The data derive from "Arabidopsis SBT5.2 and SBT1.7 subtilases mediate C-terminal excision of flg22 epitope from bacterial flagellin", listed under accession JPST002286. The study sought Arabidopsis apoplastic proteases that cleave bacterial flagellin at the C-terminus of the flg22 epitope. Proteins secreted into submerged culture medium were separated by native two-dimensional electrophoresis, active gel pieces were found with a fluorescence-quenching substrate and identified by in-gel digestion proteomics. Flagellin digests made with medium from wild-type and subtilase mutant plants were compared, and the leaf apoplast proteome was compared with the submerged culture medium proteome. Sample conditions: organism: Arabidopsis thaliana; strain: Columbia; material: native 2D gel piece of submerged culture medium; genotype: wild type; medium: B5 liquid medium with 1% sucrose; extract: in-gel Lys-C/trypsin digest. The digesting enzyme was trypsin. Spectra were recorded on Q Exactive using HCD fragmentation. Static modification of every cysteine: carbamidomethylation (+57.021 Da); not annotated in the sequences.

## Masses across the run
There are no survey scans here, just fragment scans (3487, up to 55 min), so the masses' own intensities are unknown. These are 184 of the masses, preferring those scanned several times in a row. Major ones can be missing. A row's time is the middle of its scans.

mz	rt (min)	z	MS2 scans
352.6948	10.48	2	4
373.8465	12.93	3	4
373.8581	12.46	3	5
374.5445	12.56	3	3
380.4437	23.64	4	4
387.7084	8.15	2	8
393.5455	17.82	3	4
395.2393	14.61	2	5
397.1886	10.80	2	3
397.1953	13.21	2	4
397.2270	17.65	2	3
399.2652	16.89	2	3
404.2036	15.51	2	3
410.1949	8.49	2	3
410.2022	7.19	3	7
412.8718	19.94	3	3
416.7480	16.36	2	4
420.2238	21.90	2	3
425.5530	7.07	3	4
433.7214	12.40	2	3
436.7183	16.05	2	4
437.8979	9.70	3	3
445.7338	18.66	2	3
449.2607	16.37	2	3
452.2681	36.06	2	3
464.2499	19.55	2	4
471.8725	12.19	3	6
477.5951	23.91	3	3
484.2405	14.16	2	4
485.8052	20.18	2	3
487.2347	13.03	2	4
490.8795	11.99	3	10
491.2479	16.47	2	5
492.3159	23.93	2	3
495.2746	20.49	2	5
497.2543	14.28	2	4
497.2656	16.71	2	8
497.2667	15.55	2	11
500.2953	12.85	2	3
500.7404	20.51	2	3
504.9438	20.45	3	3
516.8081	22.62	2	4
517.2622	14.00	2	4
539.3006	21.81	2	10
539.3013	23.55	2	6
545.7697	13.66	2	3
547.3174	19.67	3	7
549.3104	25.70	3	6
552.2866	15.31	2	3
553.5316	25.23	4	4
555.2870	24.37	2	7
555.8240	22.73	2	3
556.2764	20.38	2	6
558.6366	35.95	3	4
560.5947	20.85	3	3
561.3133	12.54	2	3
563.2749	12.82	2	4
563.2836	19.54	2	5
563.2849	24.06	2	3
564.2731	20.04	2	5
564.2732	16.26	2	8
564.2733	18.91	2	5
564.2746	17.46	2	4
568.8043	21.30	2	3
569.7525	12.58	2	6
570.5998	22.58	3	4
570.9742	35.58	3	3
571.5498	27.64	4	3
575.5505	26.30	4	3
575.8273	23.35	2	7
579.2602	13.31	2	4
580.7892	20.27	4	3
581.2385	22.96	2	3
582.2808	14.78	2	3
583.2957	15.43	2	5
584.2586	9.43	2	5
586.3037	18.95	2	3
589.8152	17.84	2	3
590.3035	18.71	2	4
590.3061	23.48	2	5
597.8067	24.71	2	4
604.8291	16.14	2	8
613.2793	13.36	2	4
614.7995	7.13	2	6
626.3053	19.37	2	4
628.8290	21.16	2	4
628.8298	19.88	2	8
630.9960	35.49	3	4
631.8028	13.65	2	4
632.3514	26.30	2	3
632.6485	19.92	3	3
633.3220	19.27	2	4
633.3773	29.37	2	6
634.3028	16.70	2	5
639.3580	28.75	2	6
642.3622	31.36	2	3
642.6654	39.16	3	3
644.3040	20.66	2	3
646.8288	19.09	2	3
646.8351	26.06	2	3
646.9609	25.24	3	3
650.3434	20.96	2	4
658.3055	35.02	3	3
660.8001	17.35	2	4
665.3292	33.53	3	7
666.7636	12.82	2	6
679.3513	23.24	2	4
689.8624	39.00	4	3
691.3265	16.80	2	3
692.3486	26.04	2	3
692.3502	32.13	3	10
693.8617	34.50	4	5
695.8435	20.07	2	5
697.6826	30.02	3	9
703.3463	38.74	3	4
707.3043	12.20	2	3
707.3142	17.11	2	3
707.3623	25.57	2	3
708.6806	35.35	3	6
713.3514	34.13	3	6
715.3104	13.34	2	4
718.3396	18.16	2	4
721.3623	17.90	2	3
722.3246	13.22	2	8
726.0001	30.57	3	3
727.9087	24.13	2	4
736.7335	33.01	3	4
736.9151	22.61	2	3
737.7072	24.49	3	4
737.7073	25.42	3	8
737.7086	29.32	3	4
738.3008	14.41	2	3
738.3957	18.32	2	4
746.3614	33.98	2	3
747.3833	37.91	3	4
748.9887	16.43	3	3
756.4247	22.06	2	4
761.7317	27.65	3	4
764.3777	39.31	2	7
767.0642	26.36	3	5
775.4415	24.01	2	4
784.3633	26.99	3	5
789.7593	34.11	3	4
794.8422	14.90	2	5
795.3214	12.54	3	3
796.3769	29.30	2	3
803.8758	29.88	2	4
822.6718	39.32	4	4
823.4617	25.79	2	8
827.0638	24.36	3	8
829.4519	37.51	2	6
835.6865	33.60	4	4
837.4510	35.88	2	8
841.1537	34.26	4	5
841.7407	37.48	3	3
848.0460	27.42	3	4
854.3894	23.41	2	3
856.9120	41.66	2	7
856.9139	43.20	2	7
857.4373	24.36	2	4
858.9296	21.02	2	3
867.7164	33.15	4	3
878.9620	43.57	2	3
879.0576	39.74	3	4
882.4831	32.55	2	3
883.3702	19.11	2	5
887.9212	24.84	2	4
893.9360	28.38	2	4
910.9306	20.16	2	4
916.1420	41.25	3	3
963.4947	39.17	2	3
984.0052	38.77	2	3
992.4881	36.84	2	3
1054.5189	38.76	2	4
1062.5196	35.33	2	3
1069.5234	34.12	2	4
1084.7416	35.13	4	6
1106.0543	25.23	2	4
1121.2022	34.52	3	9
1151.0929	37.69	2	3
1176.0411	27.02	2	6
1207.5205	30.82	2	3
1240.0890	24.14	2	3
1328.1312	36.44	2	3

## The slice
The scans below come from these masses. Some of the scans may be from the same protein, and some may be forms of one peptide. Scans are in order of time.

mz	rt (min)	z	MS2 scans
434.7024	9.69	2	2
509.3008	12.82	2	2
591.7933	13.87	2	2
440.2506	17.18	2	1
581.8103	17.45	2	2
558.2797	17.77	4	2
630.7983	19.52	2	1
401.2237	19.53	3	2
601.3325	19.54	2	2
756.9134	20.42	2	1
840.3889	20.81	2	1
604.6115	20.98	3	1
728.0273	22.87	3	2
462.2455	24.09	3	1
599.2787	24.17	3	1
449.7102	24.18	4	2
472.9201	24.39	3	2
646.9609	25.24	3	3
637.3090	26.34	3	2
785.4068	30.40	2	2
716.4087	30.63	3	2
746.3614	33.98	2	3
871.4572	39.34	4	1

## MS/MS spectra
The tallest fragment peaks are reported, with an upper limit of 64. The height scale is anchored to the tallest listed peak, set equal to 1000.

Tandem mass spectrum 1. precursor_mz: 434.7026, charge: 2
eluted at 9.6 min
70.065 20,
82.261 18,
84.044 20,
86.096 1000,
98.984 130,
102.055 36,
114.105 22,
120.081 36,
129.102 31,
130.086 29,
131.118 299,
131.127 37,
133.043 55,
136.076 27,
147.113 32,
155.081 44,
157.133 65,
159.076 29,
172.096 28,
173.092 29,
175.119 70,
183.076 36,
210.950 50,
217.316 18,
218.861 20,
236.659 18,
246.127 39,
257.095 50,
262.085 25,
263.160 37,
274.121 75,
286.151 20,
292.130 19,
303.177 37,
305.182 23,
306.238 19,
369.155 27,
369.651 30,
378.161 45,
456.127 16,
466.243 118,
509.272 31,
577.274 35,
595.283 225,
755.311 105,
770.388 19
Peak assignments: -
Candidate: unidentified

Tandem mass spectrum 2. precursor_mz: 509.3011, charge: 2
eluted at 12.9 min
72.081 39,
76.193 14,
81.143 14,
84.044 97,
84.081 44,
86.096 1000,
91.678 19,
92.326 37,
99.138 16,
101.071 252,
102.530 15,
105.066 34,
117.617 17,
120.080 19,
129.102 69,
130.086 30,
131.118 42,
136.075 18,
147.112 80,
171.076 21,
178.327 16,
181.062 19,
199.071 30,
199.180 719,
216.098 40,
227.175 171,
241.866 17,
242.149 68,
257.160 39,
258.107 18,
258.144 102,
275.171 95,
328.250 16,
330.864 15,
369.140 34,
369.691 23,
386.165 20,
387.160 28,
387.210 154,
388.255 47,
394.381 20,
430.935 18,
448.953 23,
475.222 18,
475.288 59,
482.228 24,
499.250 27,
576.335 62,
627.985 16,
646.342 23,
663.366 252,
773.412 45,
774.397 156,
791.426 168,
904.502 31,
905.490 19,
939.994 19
Peak assignments: 147.112 = y1 +K; 275.171 = y2 +Q; 388.255 = y3 +I; 475.288 = y4 +S; 576.335 = y5 +T; 663.366 = y6 +S; 791.426 = y7 +Q; 904.502 = y8 +L; 227.175 = b2 +LL; 129.102 = y1-H2O; 130.086 = y1-NH3; 257.160 = y2-H2O; 258.144 = y2-NH3; 646.342 = y6-NH3; 773.412 = y7-H2O; 774.397 = y7-NH3; 387.210 = y7-H2O²⁺; 199.180 = a2; 216.098 = int(QS); 242.149 = int(LQ); 84.044 = Q-NH3 immonium; 84.081 = K-NH3 immonium; 86.096 = L/I immonium; 101.071 = Q immonium
Candidate: LLQSTSIQK - 99%
Protein: Glucan endo-1,3-beta-glucosidase 7 (At4g34480, Q9M069, Arabidopsis thaliana)

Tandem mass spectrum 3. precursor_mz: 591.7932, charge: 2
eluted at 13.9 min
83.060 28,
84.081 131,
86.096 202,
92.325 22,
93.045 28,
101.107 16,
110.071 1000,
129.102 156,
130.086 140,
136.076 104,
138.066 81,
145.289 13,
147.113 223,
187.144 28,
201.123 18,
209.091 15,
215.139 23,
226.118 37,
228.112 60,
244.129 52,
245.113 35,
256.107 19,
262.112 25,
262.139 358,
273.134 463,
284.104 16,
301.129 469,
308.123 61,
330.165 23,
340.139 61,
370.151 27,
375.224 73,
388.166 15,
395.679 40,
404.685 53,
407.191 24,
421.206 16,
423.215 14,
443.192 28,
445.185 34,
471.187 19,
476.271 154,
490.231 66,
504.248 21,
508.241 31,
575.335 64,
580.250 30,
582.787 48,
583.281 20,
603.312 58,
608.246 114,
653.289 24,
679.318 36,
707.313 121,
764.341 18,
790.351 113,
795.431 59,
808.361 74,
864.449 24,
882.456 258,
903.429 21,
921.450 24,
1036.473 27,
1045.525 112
Peak assignments: 147.113 = y1 +K; 262.139 = y2 +D; 375.224 = y3 +I; 476.271 = y4 +T; 575.335 = y5 +V; 795.431 = y7 +GY; 882.456 = y8 +S; 1045.525 = y9 +Y; 301.129 = b2 +HY; 388.166 = b3 +S; 445.185 = b4 +G; 608.246 = b5 +Y; 707.313 = b6 +V; 808.361 = b7 +T; 404.685 = b7²⁺; 921.450 = b8 +I; 1036.473 = b9 +D; 129.102 = y1-H2O; 130.086 = y1-NH3; 244.129 = y2-H2O; 245.113 = y2-NH3; 864.449 = y8-H2O; 370.151 = b3-H2O; 790.351 = b7-H2O; 395.679 = b7-H2O²⁺; 903.429 = b8-H2O; 273.134 = a2; 580.250 = a5; 679.318 = a6; 582.787 = precursor-H2O²⁺; 583.281 = precursor-NH3²⁺; 187.144 = int(TI-CO); 201.123 = int(VT); 215.139 = int(TI); 308.123 = int(YSG); 330.165 = int(TID); 407.191 = int(SGYV); 421.206 = int(GYVT); 471.187 = int(YSGY); 84.081 = K-NH3 immonium; 86.096 = L/I immonium; 101.107 = K immonium; 110.071 = H immonium; 136.076 = Y immonium
Candidate: HYSGYVTIDK - 99%
Protein: Serine carboxypeptidase-like 20 (SCPL20, Q8L7B2, Arabidopsis thaliana)

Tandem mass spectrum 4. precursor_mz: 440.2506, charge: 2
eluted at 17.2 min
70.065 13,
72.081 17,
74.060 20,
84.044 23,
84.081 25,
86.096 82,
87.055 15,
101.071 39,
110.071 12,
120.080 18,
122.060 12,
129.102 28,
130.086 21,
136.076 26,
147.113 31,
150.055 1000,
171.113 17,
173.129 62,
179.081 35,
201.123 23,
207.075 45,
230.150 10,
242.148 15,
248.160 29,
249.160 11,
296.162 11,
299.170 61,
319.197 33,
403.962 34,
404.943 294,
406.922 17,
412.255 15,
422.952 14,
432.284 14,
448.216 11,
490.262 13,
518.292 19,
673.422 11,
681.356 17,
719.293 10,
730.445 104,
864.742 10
Peak assignments: 147.113 = y1 +K; 248.160 = y2 +T; 319.197 = y3 +A; 432.284 = y4 +I; 448.216 = b4; 129.102 = y1-H2O; 130.086 = y1-NH3; 230.150 = y2-H2O; 249.160 = a2; 74.060 = T immonium; 84.081 = K-NH3 immonium; 86.096 = L/I immonium; 87.055 = N immonium; 136.076 = Y immonium
Candidate: YLNGIATK - 90%
Protein: RNA cytidine acetyltransferase 1 (At1g10490, Q9XIK4, Arabidopsis thaliana)

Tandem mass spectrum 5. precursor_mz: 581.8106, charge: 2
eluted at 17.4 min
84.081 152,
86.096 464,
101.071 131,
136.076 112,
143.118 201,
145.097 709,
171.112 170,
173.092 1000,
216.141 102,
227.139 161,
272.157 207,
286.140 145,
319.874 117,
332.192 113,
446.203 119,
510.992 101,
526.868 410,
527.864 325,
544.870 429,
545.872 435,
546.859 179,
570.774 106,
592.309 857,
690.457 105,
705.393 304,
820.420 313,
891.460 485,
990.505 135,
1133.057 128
Peak assignments: 332.192 = y4; 592.309 = y6 +PY; 705.393 = y7 +I; 820.420 = y8 +D; 891.460 = y9 +A; 173.092 = b2 +TA; 272.157 = b3 +V; 145.097 = a2; 143.118 = int(AV-CO); 171.112 = int(AV); 286.140 = int(VAD); 446.203 = int(PYGGA); 84.081 = K-NH3 immonium; 86.096 = L/I immonium; 136.076 = Y immonium
Candidate: TAVADIPYGGAK - 99%
Protein: Glutamate dehydrogenase 2 (GDH2, Q38946, Arabidopsis thaliana)

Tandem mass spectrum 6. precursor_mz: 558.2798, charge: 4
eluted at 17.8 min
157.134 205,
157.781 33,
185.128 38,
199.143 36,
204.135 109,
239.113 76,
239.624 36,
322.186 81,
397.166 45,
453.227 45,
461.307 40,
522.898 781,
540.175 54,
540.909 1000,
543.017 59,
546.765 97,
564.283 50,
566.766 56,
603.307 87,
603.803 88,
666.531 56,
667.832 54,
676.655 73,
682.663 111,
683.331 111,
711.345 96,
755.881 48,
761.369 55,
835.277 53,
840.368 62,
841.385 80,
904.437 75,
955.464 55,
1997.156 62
Peak assignments: 204.135 = y2 +GK; 564.283 = y5 +LCS; 546.765 = y9²⁺; 603.307 = y10²⁺ +I; 667.832 = y11²⁺ +E; 711.345 = y12²⁺ +S; 904.437 = y15²⁺ +KEE; 682.663 = y17³⁺ +HT; 185.128 = b2 +AI; 322.186 = b3 +H; 157.134 = a2
Candidate: AIHTKEESEIGRWELCSGK - 99%
Protein: Serine carboxypeptidase-like 20 (SCPL20, Q8L7B2, Arabidopsis thaliana)

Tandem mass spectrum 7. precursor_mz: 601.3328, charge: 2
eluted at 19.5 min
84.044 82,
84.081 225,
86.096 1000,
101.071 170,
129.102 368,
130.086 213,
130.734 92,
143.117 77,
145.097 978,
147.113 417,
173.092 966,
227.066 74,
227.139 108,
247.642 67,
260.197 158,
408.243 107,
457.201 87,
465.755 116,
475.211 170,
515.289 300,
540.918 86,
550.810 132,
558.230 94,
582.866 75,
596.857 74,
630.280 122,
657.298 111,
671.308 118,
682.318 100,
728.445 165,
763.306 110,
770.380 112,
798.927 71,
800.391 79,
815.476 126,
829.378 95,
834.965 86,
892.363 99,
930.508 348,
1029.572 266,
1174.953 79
Peak assignments: 147.113 = y1 +K; 260.197 = y2 +L; 728.445 = y6; 815.476 = y7 +S; 408.243 = y7²⁺; 930.508 = y8 +D; 465.755 = y8²⁺; 1029.572 = y9 +V; 515.289 = y9²⁺; 550.810 = y10²⁺ +A; 173.092 = b2 +TA; 682.318 = b7; 829.378 = b8 +F; 129.102 = y1-H2O; 130.086 = y1-NH3; 145.097 = a2; 84.081 = K-NH3 immonium; 86.096 = L/I immonium
Candidate: TAVDSHAFLLK - 99%
Protein: Serine carboxypeptidase-like 20 (SCPL20, Q8L7B2, Arabidopsis thaliana)

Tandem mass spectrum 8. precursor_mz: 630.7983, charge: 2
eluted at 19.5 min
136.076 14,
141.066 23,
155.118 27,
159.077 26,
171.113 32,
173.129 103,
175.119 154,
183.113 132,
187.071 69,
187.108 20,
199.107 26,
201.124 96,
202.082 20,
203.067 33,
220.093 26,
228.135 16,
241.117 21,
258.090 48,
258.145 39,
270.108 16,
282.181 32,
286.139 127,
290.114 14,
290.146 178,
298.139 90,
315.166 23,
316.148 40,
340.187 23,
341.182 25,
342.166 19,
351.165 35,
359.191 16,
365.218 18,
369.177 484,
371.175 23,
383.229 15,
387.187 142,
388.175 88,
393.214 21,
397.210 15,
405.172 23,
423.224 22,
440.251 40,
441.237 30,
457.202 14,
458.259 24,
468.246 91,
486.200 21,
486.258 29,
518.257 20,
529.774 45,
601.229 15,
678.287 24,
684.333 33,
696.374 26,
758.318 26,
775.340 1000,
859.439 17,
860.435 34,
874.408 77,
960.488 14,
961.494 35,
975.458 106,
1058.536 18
Peak assignments: 175.119 = y1 +R; 290.146 = y2 +D; 405.172 = y3 +D; 518.257 = y4 +I; 678.287 = y5 +C; 775.340 = y6 +P; 388.175 = y6²⁺; 874.408 = y7 +V; 975.458 = y8 +T; 187.071 = b2 +AD; 286.139 = b3 +V; 387.187 = b4 +T; 486.258 = b5 +V; 758.318 = y6-NH3; 369.177 = b4-H2O; 468.246 = b5-H2O; 159.077 = a2; 258.145 = a3; 359.191 = a4; 458.259 = a5; 173.129 = int(VT-CO); 183.113 = int(VT-H2O); 201.124 = int(VT); 258.090 = int(PC); 298.139 = int(DVT-H2O); 316.148 = int(DVT); 371.175 = int(PCI); 486.200 = int(PCID); 601.229 = int(PCIDD)
Candidate: ADVTVPCIDDR - 99%
Protein: Serine carboxypeptidase-like 20 (SCPL20, Q8L7B2, Arabidopsis thaliana)

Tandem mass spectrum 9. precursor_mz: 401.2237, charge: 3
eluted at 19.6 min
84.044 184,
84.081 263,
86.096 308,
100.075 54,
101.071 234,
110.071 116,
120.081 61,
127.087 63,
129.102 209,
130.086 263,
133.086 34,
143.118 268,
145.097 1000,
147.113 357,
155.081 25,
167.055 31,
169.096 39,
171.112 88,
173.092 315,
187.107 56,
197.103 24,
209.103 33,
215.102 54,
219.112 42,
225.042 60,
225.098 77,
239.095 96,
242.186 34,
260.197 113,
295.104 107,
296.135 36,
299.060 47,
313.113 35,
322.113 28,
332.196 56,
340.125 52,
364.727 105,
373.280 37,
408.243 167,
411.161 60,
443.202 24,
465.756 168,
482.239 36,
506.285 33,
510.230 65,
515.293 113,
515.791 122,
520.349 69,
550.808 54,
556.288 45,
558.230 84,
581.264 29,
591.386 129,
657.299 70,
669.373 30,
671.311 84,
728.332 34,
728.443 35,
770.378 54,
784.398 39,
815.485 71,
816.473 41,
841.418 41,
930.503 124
Same neutral mass as scan 7, in a different charge state and at about the same time. Recurring here: scan 7's y1, y2, y6, y7²⁺, y8, y8²⁺, y9²⁺ and y10²⁺.
Peak assignments: 147.113 = y1 +K; 260.197 = y2 +L; 373.280 = y3 +L; 520.349 = y4 +F; 591.386 = y5 +A; 728.443 = y6 +H; 364.727 = y6²⁺; 408.243 = y7²⁺ +S; 930.503 = y8 +D; 465.756 = y8²⁺; 515.293 = y9²⁺ +V; 550.808 = y10²⁺ +A; 173.092 = b2 +TA; 129.102 = y1-H2O; 130.086 = y1-NH3; 242.186 = y2-H2O; 506.285 = y9-H2O²⁺; 155.081 = b2-H2O; 145.097 = a2; 143.118 = int(AV-CO); 171.112 = int(AV); 187.107 = int(VD-CO); 197.103 = int(SH-CO); 209.103 = int(HA); 215.102 = int(VD); 219.112 = int(AF); 225.098 = int(SH); 296.135 = int(SHA); 322.113 = int(DSH-H2O); 332.196 = int(AFL); 340.125 = int(DSH); 411.161 = int(DSHA); 443.202 = int(SHAF); 84.081 = K-NH3 immonium; 86.096 = L/I immonium; 110.071 = H immonium; 120.081 = F immonium; 515.791 = y9²⁺ M+1
Candidate: TAVDSHAFLLK - 99%
Protein: Serine carboxypeptidase-like 20 (SCPL20, Q8L7B2, Arabidopsis thaliana)

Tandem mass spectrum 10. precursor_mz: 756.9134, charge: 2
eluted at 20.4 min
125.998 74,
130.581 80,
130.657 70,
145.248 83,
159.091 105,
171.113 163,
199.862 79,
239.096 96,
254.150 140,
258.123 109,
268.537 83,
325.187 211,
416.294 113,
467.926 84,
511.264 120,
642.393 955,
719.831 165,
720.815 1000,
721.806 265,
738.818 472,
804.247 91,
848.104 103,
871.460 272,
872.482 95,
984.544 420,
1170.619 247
Peak assignments: 416.294 = y3 +IRK; 642.393 = y5 +PE; 871.460 = y7 +ND; 984.544 = y8 +L; 1170.619 = y9 +W; 171.113 = b2 +VA; 254.150 = b3-H2O; 325.187 = b4-H2O; 511.264 = b5-H2O; 258.123 = int(AW); 159.091 = W immonium
Candidate: VATAWLNDPEIRK - 99%
Protein: Serine carboxypeptidase-like 20 (SCPL20, Q8L7B2, Arabidopsis thaliana)

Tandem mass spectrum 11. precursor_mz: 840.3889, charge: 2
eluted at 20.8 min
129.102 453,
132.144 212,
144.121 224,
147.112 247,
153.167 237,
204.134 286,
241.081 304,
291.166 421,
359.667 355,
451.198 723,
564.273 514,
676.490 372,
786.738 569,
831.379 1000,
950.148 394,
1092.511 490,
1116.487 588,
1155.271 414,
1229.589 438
Peak assignments: 147.112 = y1 +K; 204.134 = y2 +G; 291.166 = y3 +S; 451.198 = y4 +C; 564.273 = y5 +L; 1092.511 = y9; 1116.487 = b9; 1229.589 = b10 +L; 129.102 = y1-H2O; 241.081 = b2-H2O; 831.379 = precursor-H2O²⁺
Candidate: EESEIGRWELCSGK - 90%
Protein: Serine carboxypeptidase-like 20 (SCPL20, Q8L7B2, Arabidopsis thaliana)

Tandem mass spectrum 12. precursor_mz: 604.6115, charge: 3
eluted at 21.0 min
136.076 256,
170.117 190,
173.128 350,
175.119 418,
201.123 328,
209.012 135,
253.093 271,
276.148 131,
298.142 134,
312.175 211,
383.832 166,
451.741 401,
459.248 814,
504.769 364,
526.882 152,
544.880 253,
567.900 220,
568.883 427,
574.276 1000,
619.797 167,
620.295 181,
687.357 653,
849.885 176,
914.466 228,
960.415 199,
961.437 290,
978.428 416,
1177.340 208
Peak assignments: 175.119 = y1 +R; 312.175 = y2 +H; 459.248 = y3 +F; 574.276 = y4 +D; 687.357 = y5 +I; 849.885 = y14²⁺; 201.123 = b2 +LS; 978.428 = b9; 961.437 = y8-NH3; 960.415 = b9-H2O; 173.128 = a2; 253.093 = int(HD); 136.076 = Y immonium
Candidate: LSFYHDAGSM(ox)IDFHR - 99%
Protein: Serine carboxypeptidase-like 20 (SCPL20, Q8L7B2, Arabidopsis thaliana)

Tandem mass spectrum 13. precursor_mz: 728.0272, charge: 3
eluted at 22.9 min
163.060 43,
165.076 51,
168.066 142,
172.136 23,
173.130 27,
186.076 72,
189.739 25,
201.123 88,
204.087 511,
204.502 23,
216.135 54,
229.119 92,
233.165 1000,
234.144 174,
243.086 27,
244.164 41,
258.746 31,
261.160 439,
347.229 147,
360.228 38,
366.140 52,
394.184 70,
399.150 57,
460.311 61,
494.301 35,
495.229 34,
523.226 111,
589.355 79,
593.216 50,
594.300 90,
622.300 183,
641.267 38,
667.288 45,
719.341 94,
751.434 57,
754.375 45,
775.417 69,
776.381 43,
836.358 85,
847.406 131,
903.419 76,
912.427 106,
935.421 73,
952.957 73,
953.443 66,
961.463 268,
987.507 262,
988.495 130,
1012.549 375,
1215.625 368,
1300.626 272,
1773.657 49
Peak assignments: 234.144 = y2 +SK; 347.229 = y3 +L; 460.311 = y4 +I; 589.355 = y5 +E; 775.417 = y7 +AD; 987.507 = y9 +PD; 1300.626 = y12 +PTD; 719.341 = y13²⁺ +H; 847.406 = y16²⁺ +AAN; 961.463 = y18²⁺ +VE; 261.160 = b2 +FI; 360.228 = b3 +V; 216.135 = y2-H2O; 903.419 = y17-NH3²⁺; 952.957 = y18-NH3²⁺; 233.165 = a2; 173.130 = int(LS-CO); 201.123 = int(LS); 229.119 = int(VE); 394.184 = int(AANH); 399.150 = int(DPDA)
Candidate: FIVEAANHPTDPDADEILSK - 99%
Protein: Glutamate dehydrogenase 2 (GDH2, Q38946, Arabidopsis thaliana)

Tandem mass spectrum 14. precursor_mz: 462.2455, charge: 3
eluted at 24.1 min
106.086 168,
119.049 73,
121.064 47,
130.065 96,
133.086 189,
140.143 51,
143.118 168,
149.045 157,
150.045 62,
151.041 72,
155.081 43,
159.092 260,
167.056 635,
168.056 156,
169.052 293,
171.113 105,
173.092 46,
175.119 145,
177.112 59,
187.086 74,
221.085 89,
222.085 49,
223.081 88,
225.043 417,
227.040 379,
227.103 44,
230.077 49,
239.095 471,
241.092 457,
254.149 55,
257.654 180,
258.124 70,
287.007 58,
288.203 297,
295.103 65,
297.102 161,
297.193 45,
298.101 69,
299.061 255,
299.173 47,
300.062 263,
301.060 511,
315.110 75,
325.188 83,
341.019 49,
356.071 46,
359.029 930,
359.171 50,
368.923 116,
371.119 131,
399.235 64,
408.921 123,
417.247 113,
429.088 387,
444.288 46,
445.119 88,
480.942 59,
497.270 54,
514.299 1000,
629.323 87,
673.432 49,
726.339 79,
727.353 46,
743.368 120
Relative to scan 10, the neutral mass is about 128.10 Da lighter. The peaks in common include scan 10's b2. Moved by the same mass: that scan's y3 to 288.203 (y2 here), y5 to 514.299 (y4 here), y7 to 743.368 (y6 here).
Peak assignments: 175.119 = y1 +R; 288.203 = y2 +I; 417.247 = y3 +E; 514.299 = y4 +P; 257.654 = y4²⁺; 629.323 = y5 +D; 743.368 = y6 +N; 171.113 = b2 +VA; 399.235 = y3-H2O; 497.270 = y4-NH3; 726.339 = y6-NH3; 254.149 = b3-H2O; 325.188 = b4-H2O; 143.118 = a2; 359.171 = int(TAW); 159.092 = W immonium
Candidate: VATAWLNDPEIR - 99%
Protein: Serine carboxypeptidase-like 20 (SCPL20, Q8L7B2, Arabidopsis thaliana)

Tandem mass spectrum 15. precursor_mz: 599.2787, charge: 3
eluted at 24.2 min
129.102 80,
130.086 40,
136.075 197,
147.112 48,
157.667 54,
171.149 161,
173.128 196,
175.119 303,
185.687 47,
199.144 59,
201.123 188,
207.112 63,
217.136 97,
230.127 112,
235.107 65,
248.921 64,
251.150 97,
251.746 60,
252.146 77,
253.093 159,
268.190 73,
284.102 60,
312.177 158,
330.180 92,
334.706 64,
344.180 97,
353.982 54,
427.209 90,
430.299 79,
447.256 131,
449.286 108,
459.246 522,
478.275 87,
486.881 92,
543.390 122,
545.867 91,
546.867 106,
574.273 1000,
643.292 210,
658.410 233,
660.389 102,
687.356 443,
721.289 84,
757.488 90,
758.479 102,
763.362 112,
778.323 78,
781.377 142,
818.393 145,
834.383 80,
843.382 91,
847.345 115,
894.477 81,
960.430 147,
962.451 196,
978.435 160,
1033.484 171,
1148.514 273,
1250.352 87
Relative to scan 12, this peptide measures about 16.00 Da lighter. Shared peaks include scan 12's b2, b9, y1, y2, y3, y4 and y5.
Peak assignments: 175.119 = y1 +R; 312.177 = y2 +H; 459.246 = y3 +F; 230.127 = y3²⁺; 574.273 = y4 +D; 687.356 = y5 +I; 344.180 = y5²⁺; 818.393 = y6 +M; 962.451 = y8 +GS; 1033.484 = y9 +A; 1148.514 = y10 +D; 643.292 = y11²⁺ +H; 201.123 = b2 +LS; 834.383 = b7; 978.435 = b9 +GS; 330.180 = b3-H2O; 173.128 = a2; 207.112 = int(SF-CO); 235.107 = int(SF); 253.093 = int(HD); 136.075 = Y immonium
Candidate: LSFYHDAGSMIDFHR - 99%
Protein: Serine carboxypeptidase-like 20 (SCPL20, Q8L7B2, Arabidopsis thaliana)

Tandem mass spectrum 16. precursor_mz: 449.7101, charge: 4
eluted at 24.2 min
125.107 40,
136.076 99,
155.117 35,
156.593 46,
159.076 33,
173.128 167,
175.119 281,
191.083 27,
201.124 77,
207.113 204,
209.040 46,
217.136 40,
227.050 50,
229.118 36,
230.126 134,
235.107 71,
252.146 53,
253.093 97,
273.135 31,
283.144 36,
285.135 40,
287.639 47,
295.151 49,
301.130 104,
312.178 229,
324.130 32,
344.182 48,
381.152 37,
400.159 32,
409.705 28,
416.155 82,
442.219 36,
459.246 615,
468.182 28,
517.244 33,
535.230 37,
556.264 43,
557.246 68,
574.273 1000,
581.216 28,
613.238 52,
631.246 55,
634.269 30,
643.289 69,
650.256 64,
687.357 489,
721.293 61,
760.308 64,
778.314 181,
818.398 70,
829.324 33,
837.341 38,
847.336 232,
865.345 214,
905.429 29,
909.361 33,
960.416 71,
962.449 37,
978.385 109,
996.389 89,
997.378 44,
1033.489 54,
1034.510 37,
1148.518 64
The same neutral mass as scan 15, at another charge and at about the same time. The peaks in common include scan 15's y4, y5, y5²⁺, y6, y8, y9, y10 and y11²⁺.
Peak assignments: 175.119 = y1 +R; 312.178 = y2 +H; 156.593 = y2²⁺; 459.246 = y3 +F; 230.126 = y3²⁺; 574.273 = y4 +D; 287.639 = y4²⁺; 687.357 = y5 +I; 344.182 = y5²⁺; 818.398 = y6 +M; 409.705 = y6²⁺; 905.429 = y7 +S; 962.449 = y8 +G; 1033.489 = y9 +A; 517.244 = y9²⁺; 1148.518 = y10 +D; 643.289 = y11²⁺ +H; 201.124 = b2 +LS; 295.151 = y2-NH3; 442.219 = y3-NH3; 556.264 = y4-H2O; 557.246 = y4-NH3; 960.416 = b9-H2O; 173.128 = a2; 207.113 = int(SF-CO); 229.118 = int(ID); 235.107 = int(SF); 253.093 = int(HD); 273.135 = int(YH-CO); 285.135 = int(FH); 301.130 = int(YH); 324.130 = int(HDA); 381.152 = int(HDAG); 400.159 = int(DFH); 416.155 = int(YHD); 535.230 = int(SFYH); 136.076 = Y immonium
Candidate: LSFYHDAGSMIDFHR - 99%
Protein: Serine carboxypeptidase-like 20 (SCPL20, Q8L7B2, Arabidopsis thaliana)

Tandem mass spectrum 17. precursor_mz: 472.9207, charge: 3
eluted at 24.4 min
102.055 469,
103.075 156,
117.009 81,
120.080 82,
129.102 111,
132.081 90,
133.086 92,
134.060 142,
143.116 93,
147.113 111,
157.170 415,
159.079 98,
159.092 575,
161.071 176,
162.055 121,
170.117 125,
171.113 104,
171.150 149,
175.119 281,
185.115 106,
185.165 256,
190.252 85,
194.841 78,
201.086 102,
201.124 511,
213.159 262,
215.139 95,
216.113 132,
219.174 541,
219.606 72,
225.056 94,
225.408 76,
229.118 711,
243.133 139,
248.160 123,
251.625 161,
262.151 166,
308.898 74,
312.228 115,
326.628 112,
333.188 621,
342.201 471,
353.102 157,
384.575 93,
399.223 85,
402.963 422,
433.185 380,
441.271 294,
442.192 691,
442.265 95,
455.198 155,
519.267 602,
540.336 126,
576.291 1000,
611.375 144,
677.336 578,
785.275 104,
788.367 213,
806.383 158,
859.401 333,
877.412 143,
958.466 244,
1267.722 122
Peak assignments: 175.119 = y1 +R; 262.151 = y2 +S; 333.188 = y3 +A; 519.267 = y4 +W; 576.291 = y5 +G; 677.336 = y6 +T; 806.383 = y7 +E; 877.412 = y8 +A; 229.118 = b2 +VE; 342.201 = b3 +I; 441.271 = b4 +V; 540.336 = b5 +V; 611.375 = b6 +A; 251.625 = y4-NH3²⁺; 788.367 = y7-H2O; 859.401 = y8-H2O; 958.466 = y9-H2O; 201.124 = a2; 143.116 = int(VA-CO); 171.113 = int(VA); 185.165 = int(IV-CO); 201.086 = int(AE); 213.159 = int(IV); 215.139 = int(EI-CO); 243.133 = int(EI); 312.228 = int(IVV); 399.223 = int(VVAE); 102.055 = E immonium; 159.092 = W immonium
Candidate: VEIVVAETGWASR - 99%
Protein: Glucan endo-1,3-beta-glucosidase 7 (At4g34480, Q9M069, Arabidopsis thaliana)

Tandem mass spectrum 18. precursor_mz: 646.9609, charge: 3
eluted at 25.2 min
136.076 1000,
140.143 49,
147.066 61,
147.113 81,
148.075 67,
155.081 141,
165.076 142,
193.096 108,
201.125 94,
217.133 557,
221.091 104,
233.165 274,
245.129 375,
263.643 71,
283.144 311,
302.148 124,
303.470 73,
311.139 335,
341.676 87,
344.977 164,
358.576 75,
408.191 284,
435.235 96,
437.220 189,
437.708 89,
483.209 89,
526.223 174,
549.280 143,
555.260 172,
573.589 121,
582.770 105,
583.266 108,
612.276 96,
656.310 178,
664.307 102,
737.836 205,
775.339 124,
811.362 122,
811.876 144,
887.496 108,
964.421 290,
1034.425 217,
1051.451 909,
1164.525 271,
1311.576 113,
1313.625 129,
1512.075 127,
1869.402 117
Peak assignments: 147.113 = y1 +K; 435.235 = y3 +CK; 549.280 = y4 +N; 664.307 = y5 +D; 964.421 = y8 +GNE; 1051.451 = y9 +S; 526.223 = y9²⁺; 1164.525 = y10 +I; 582.770 = y10²⁺; 1311.576 = y11 +F; 656.310 = y11²⁺; 737.836 = y12²⁺ +Y; 811.362 = y13²⁺ +F; 221.091 = b2 +YG; 775.339 = b6; 1034.425 = y9-NH3; 193.096 = a2; 155.081 = int(GP); 201.125 = int(IS); 217.133 = int(PF-CO); 245.129 = int(PF); 283.144 = int(FY-CO); 302.148 = int(GPF); 311.139 = int(FY); 408.191 = int(PFY); 555.260 = int(PFYF); 136.076 = Y immonium
Candidate: YGPFYFISGNEDNCKK - 99%
Protein: Early nodulin-like protein 2 (ENODL2, Q9T076, Arabidopsis thaliana)

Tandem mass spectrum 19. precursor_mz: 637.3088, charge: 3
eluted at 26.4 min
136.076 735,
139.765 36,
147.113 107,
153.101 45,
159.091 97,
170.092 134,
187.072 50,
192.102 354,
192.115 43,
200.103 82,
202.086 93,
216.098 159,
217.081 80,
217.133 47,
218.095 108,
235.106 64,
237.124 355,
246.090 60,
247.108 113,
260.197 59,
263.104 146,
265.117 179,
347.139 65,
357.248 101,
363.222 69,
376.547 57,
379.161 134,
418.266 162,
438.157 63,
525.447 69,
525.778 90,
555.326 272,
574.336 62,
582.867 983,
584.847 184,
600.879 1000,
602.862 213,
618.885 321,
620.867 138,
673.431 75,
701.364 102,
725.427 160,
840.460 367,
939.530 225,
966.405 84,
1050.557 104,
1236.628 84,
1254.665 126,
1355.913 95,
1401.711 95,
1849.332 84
Peak assignments: 147.113 = y1 +K; 260.197 = y2 +L; 418.266 = y4 +SA; 555.326 = y5 +H; 725.427 = y7 +AV; 363.222 = y7²⁺; 840.460 = y8 +D; 939.530 = y9 +V; 265.117 = b2 +YT; 379.161 = b3 +N; 1050.557 = y10-NH3; 525.778 = y10-NH3²⁺; 1236.628 = y12-NH3; 247.108 = b2-H2O; 237.124 = a2; 347.139 = int(TNM); 136.076 = Y immonium
Candidate: YTNMFDAQVDAVHSALK - 99%
Protein: Glucan endo-1,3-beta-glucosidase 7 (At4g34480, Q9M069, Arabidopsis thaliana)

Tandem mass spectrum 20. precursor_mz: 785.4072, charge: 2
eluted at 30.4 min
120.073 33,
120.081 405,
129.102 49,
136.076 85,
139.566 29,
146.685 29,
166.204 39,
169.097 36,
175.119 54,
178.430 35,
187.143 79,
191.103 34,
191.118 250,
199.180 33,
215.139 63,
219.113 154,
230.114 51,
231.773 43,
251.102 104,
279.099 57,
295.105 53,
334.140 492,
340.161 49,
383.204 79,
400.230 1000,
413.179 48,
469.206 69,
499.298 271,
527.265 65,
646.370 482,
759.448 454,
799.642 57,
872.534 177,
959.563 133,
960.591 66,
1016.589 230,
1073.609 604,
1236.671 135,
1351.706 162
Peak assignments: 175.119 = y1 +R; 400.230 = y4 +PAG; 499.298 = y5 +V; 646.370 = y6 +F; 759.448 = y7 +L; 872.534 = y8 +L; 959.563 = y9 +S; 1016.589 = y10 +G; 1073.609 = y11 +G; 1236.671 = y12 +Y; 1351.706 = y13 +D; 219.113 = b2 +FA; 334.140 = b3 +D; 383.204 = y4-NH3; 191.118 = a2; 169.097 = int(PA); 251.102 = int(DY-CO); 279.099 = int(DY); 120.081 = F immonium; 136.076 = Y immonium
Candidate: FADYGGSLLFVPAGR - 99%
Protein: Polygalacturonase (At4g23500, A0A5S9XVT1, Arabidopsis thaliana)

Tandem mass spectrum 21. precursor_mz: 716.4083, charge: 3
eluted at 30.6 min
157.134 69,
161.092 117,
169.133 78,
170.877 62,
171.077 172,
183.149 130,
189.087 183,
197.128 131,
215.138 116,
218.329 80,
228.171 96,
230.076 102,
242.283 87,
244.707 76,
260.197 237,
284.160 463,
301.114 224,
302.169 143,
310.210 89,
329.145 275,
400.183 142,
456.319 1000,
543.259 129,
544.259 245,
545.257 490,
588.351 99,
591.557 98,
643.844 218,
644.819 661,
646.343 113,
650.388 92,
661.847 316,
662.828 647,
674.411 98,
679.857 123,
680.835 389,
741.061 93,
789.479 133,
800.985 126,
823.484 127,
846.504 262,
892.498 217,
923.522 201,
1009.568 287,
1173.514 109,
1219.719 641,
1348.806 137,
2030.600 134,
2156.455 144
Peak assignments: 260.197 = y2 +LK; 456.319 = y4 +PV; 789.479 = y7 +SFV; 846.504 = y8 +G; 1009.568 = y9 +Y; 1219.719 = y11 +PI; 674.411 = y12²⁺ +K; 923.522 = y17²⁺; 189.087 = b2 +ST; 302.169 = b3 +L; 679.857 = b13²⁺; 171.077 = b2-H2O; 284.160 = b3-H2O; 161.092 = a2; 301.114 = int(AND); 310.210 = int(PVL); 329.145 = int(NDV); 400.183 = int(ANDV)
Candidate: STLANDVVKPIYGSFVPVLK - 90%
Protein: Acid beta-fructofuranosidase 3, vacuolar (BFRUCT3, Q43348, Arabidopsis thaliana)

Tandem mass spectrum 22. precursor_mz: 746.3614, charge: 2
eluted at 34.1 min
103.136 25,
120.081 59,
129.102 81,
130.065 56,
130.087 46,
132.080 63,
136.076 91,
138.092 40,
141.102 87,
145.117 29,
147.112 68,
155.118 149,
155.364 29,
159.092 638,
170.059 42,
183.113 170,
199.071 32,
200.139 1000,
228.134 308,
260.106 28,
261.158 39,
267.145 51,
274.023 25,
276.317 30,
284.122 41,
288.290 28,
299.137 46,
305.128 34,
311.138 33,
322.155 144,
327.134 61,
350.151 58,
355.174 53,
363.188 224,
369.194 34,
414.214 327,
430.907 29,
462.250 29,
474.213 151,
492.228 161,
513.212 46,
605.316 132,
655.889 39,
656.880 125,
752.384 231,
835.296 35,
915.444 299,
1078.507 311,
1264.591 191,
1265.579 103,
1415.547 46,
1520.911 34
Peak assignments: 147.112 = y1 +K; 363.188 = y3 +SE; 492.228 = y4 +E; 605.316 = y5 +I; 752.384 = y6 +F; 915.444 = y7 +Y; 1078.507 = y8 +Y; 1264.591 = y9 +W; 228.134 = b2 +NL; 414.214 = b3 +W; 129.102 = y1-H2O; 130.087 = y1-NH3; 474.213 = y4-H2O; 200.139 = a2; 261.158 = int(FI); 299.137 = int(YY-CO); 311.138 = int(YF); 322.155 = int(WY-CO); 327.134 = int(YY); 350.151 = int(WY); 513.212 = int(WYY); 120.081 = F immonium; 136.076 = Y immonium; 159.092 = W immonium
Candidate: NLWYYFIESEK - 99%
Protein: Serine carboxypeptidase-like 20 (SCPL20, Q8L7B2, Arabidopsis thaliana)

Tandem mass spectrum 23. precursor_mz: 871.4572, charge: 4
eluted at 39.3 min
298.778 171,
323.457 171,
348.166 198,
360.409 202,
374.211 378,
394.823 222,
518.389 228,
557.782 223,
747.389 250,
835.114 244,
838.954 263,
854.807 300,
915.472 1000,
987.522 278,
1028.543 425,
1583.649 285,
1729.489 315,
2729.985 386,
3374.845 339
Peak assignments: 747.389 = y6; 915.472 = y8 +PA; 1028.543 = y9 +L; 374.211 = b3 +IM(ox)L; 987.522 = b9
Candidate: IM(ox)LITVGNEILM(ox)SNDPNLVNQLLPAMQNVQK - 60%; or anything else - 40%
Protein: Glucan endo-1,3-beta-glucosidase 7 (At4g34480, Q9M069, Arabidopsis thaliana), if the peptide is right

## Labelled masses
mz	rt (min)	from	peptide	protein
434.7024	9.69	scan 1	unassigned	-
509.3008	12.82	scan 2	LLQSTSIQK	At4g34480
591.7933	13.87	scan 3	HYSGYVTIDK	SCPL20
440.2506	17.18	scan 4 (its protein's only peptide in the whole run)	YLNGIATK	At1g10490 (rests on one peptide)
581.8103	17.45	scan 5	TAVADIPYGGAK	GDH2
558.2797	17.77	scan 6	AIHTKEESEIGRWELCSGK	SCPL20
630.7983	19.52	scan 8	ADVTVPCIDDR	SCPL20
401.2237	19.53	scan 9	TAVDSHAFLLK	SCPL20
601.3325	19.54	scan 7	TAVDSHAFLLK	SCPL20
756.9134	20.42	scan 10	VATAWLNDPEIRK	SCPL20
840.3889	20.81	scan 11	EESEIGRWELCSGK	SCPL20
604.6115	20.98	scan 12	LSFYHDAGSM(ox)IDFHR	SCPL20
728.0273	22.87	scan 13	FIVEAANHPTDPDADEILSK	GDH2
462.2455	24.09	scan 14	VATAWLNDPEIR	SCPL20
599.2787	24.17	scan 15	LSFYHDAGSMIDFHR	SCPL20
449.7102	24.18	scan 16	LSFYHDAGSMIDFHR	SCPL20
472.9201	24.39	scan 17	VEIVVAETGWASR	At4g34480
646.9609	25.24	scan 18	YGPFYFISGNEDNCKK	ENODL2
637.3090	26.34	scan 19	YTNMFDAQVDAVHSALK	At4g34480
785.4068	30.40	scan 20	FADYGGSLLFVPAGR	Polygalacturonase (A0A5S9XVT1)
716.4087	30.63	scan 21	STLANDVVKPIYGSFVPVLK	BFRUCT3
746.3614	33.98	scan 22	NLWYYFIESEK	SCPL20
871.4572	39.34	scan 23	IM(ox)LITVGNEILM(ox)SNDPNLVNQLLPAMQNVQK (uncertain)	At4g34480, if the peptide is right

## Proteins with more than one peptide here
- Scans 2, 17 and 19: 3 peptides of Glucan endo-1,3-beta-glucosidase 7 (At4g34480, Q9M069, Arabidopsis thaliana). These scans cover residues 46-54, 235-251 and 258-270 of its 504 residues. Scan 23 may belong here too.
- Scans 3, 6, 7, 8, 9, 10, 11, 12, 14, 15, 16 and 22: 9 peptides of Serine carboxypeptidase-like 20 (SCPL20, Q8L7B2, Arabidopsis thaliana). These scans cover residues 49-58, 63-73, 157-167 and 347-404 of its 497 residues.
- Scans 5 and 13: 2 peptides of Glutamate dehydrogenase 2 (GDH2, Q38946, Arabidopsis thaliana). These scans cover residues 91-102 and 306-325 of its 411 residues.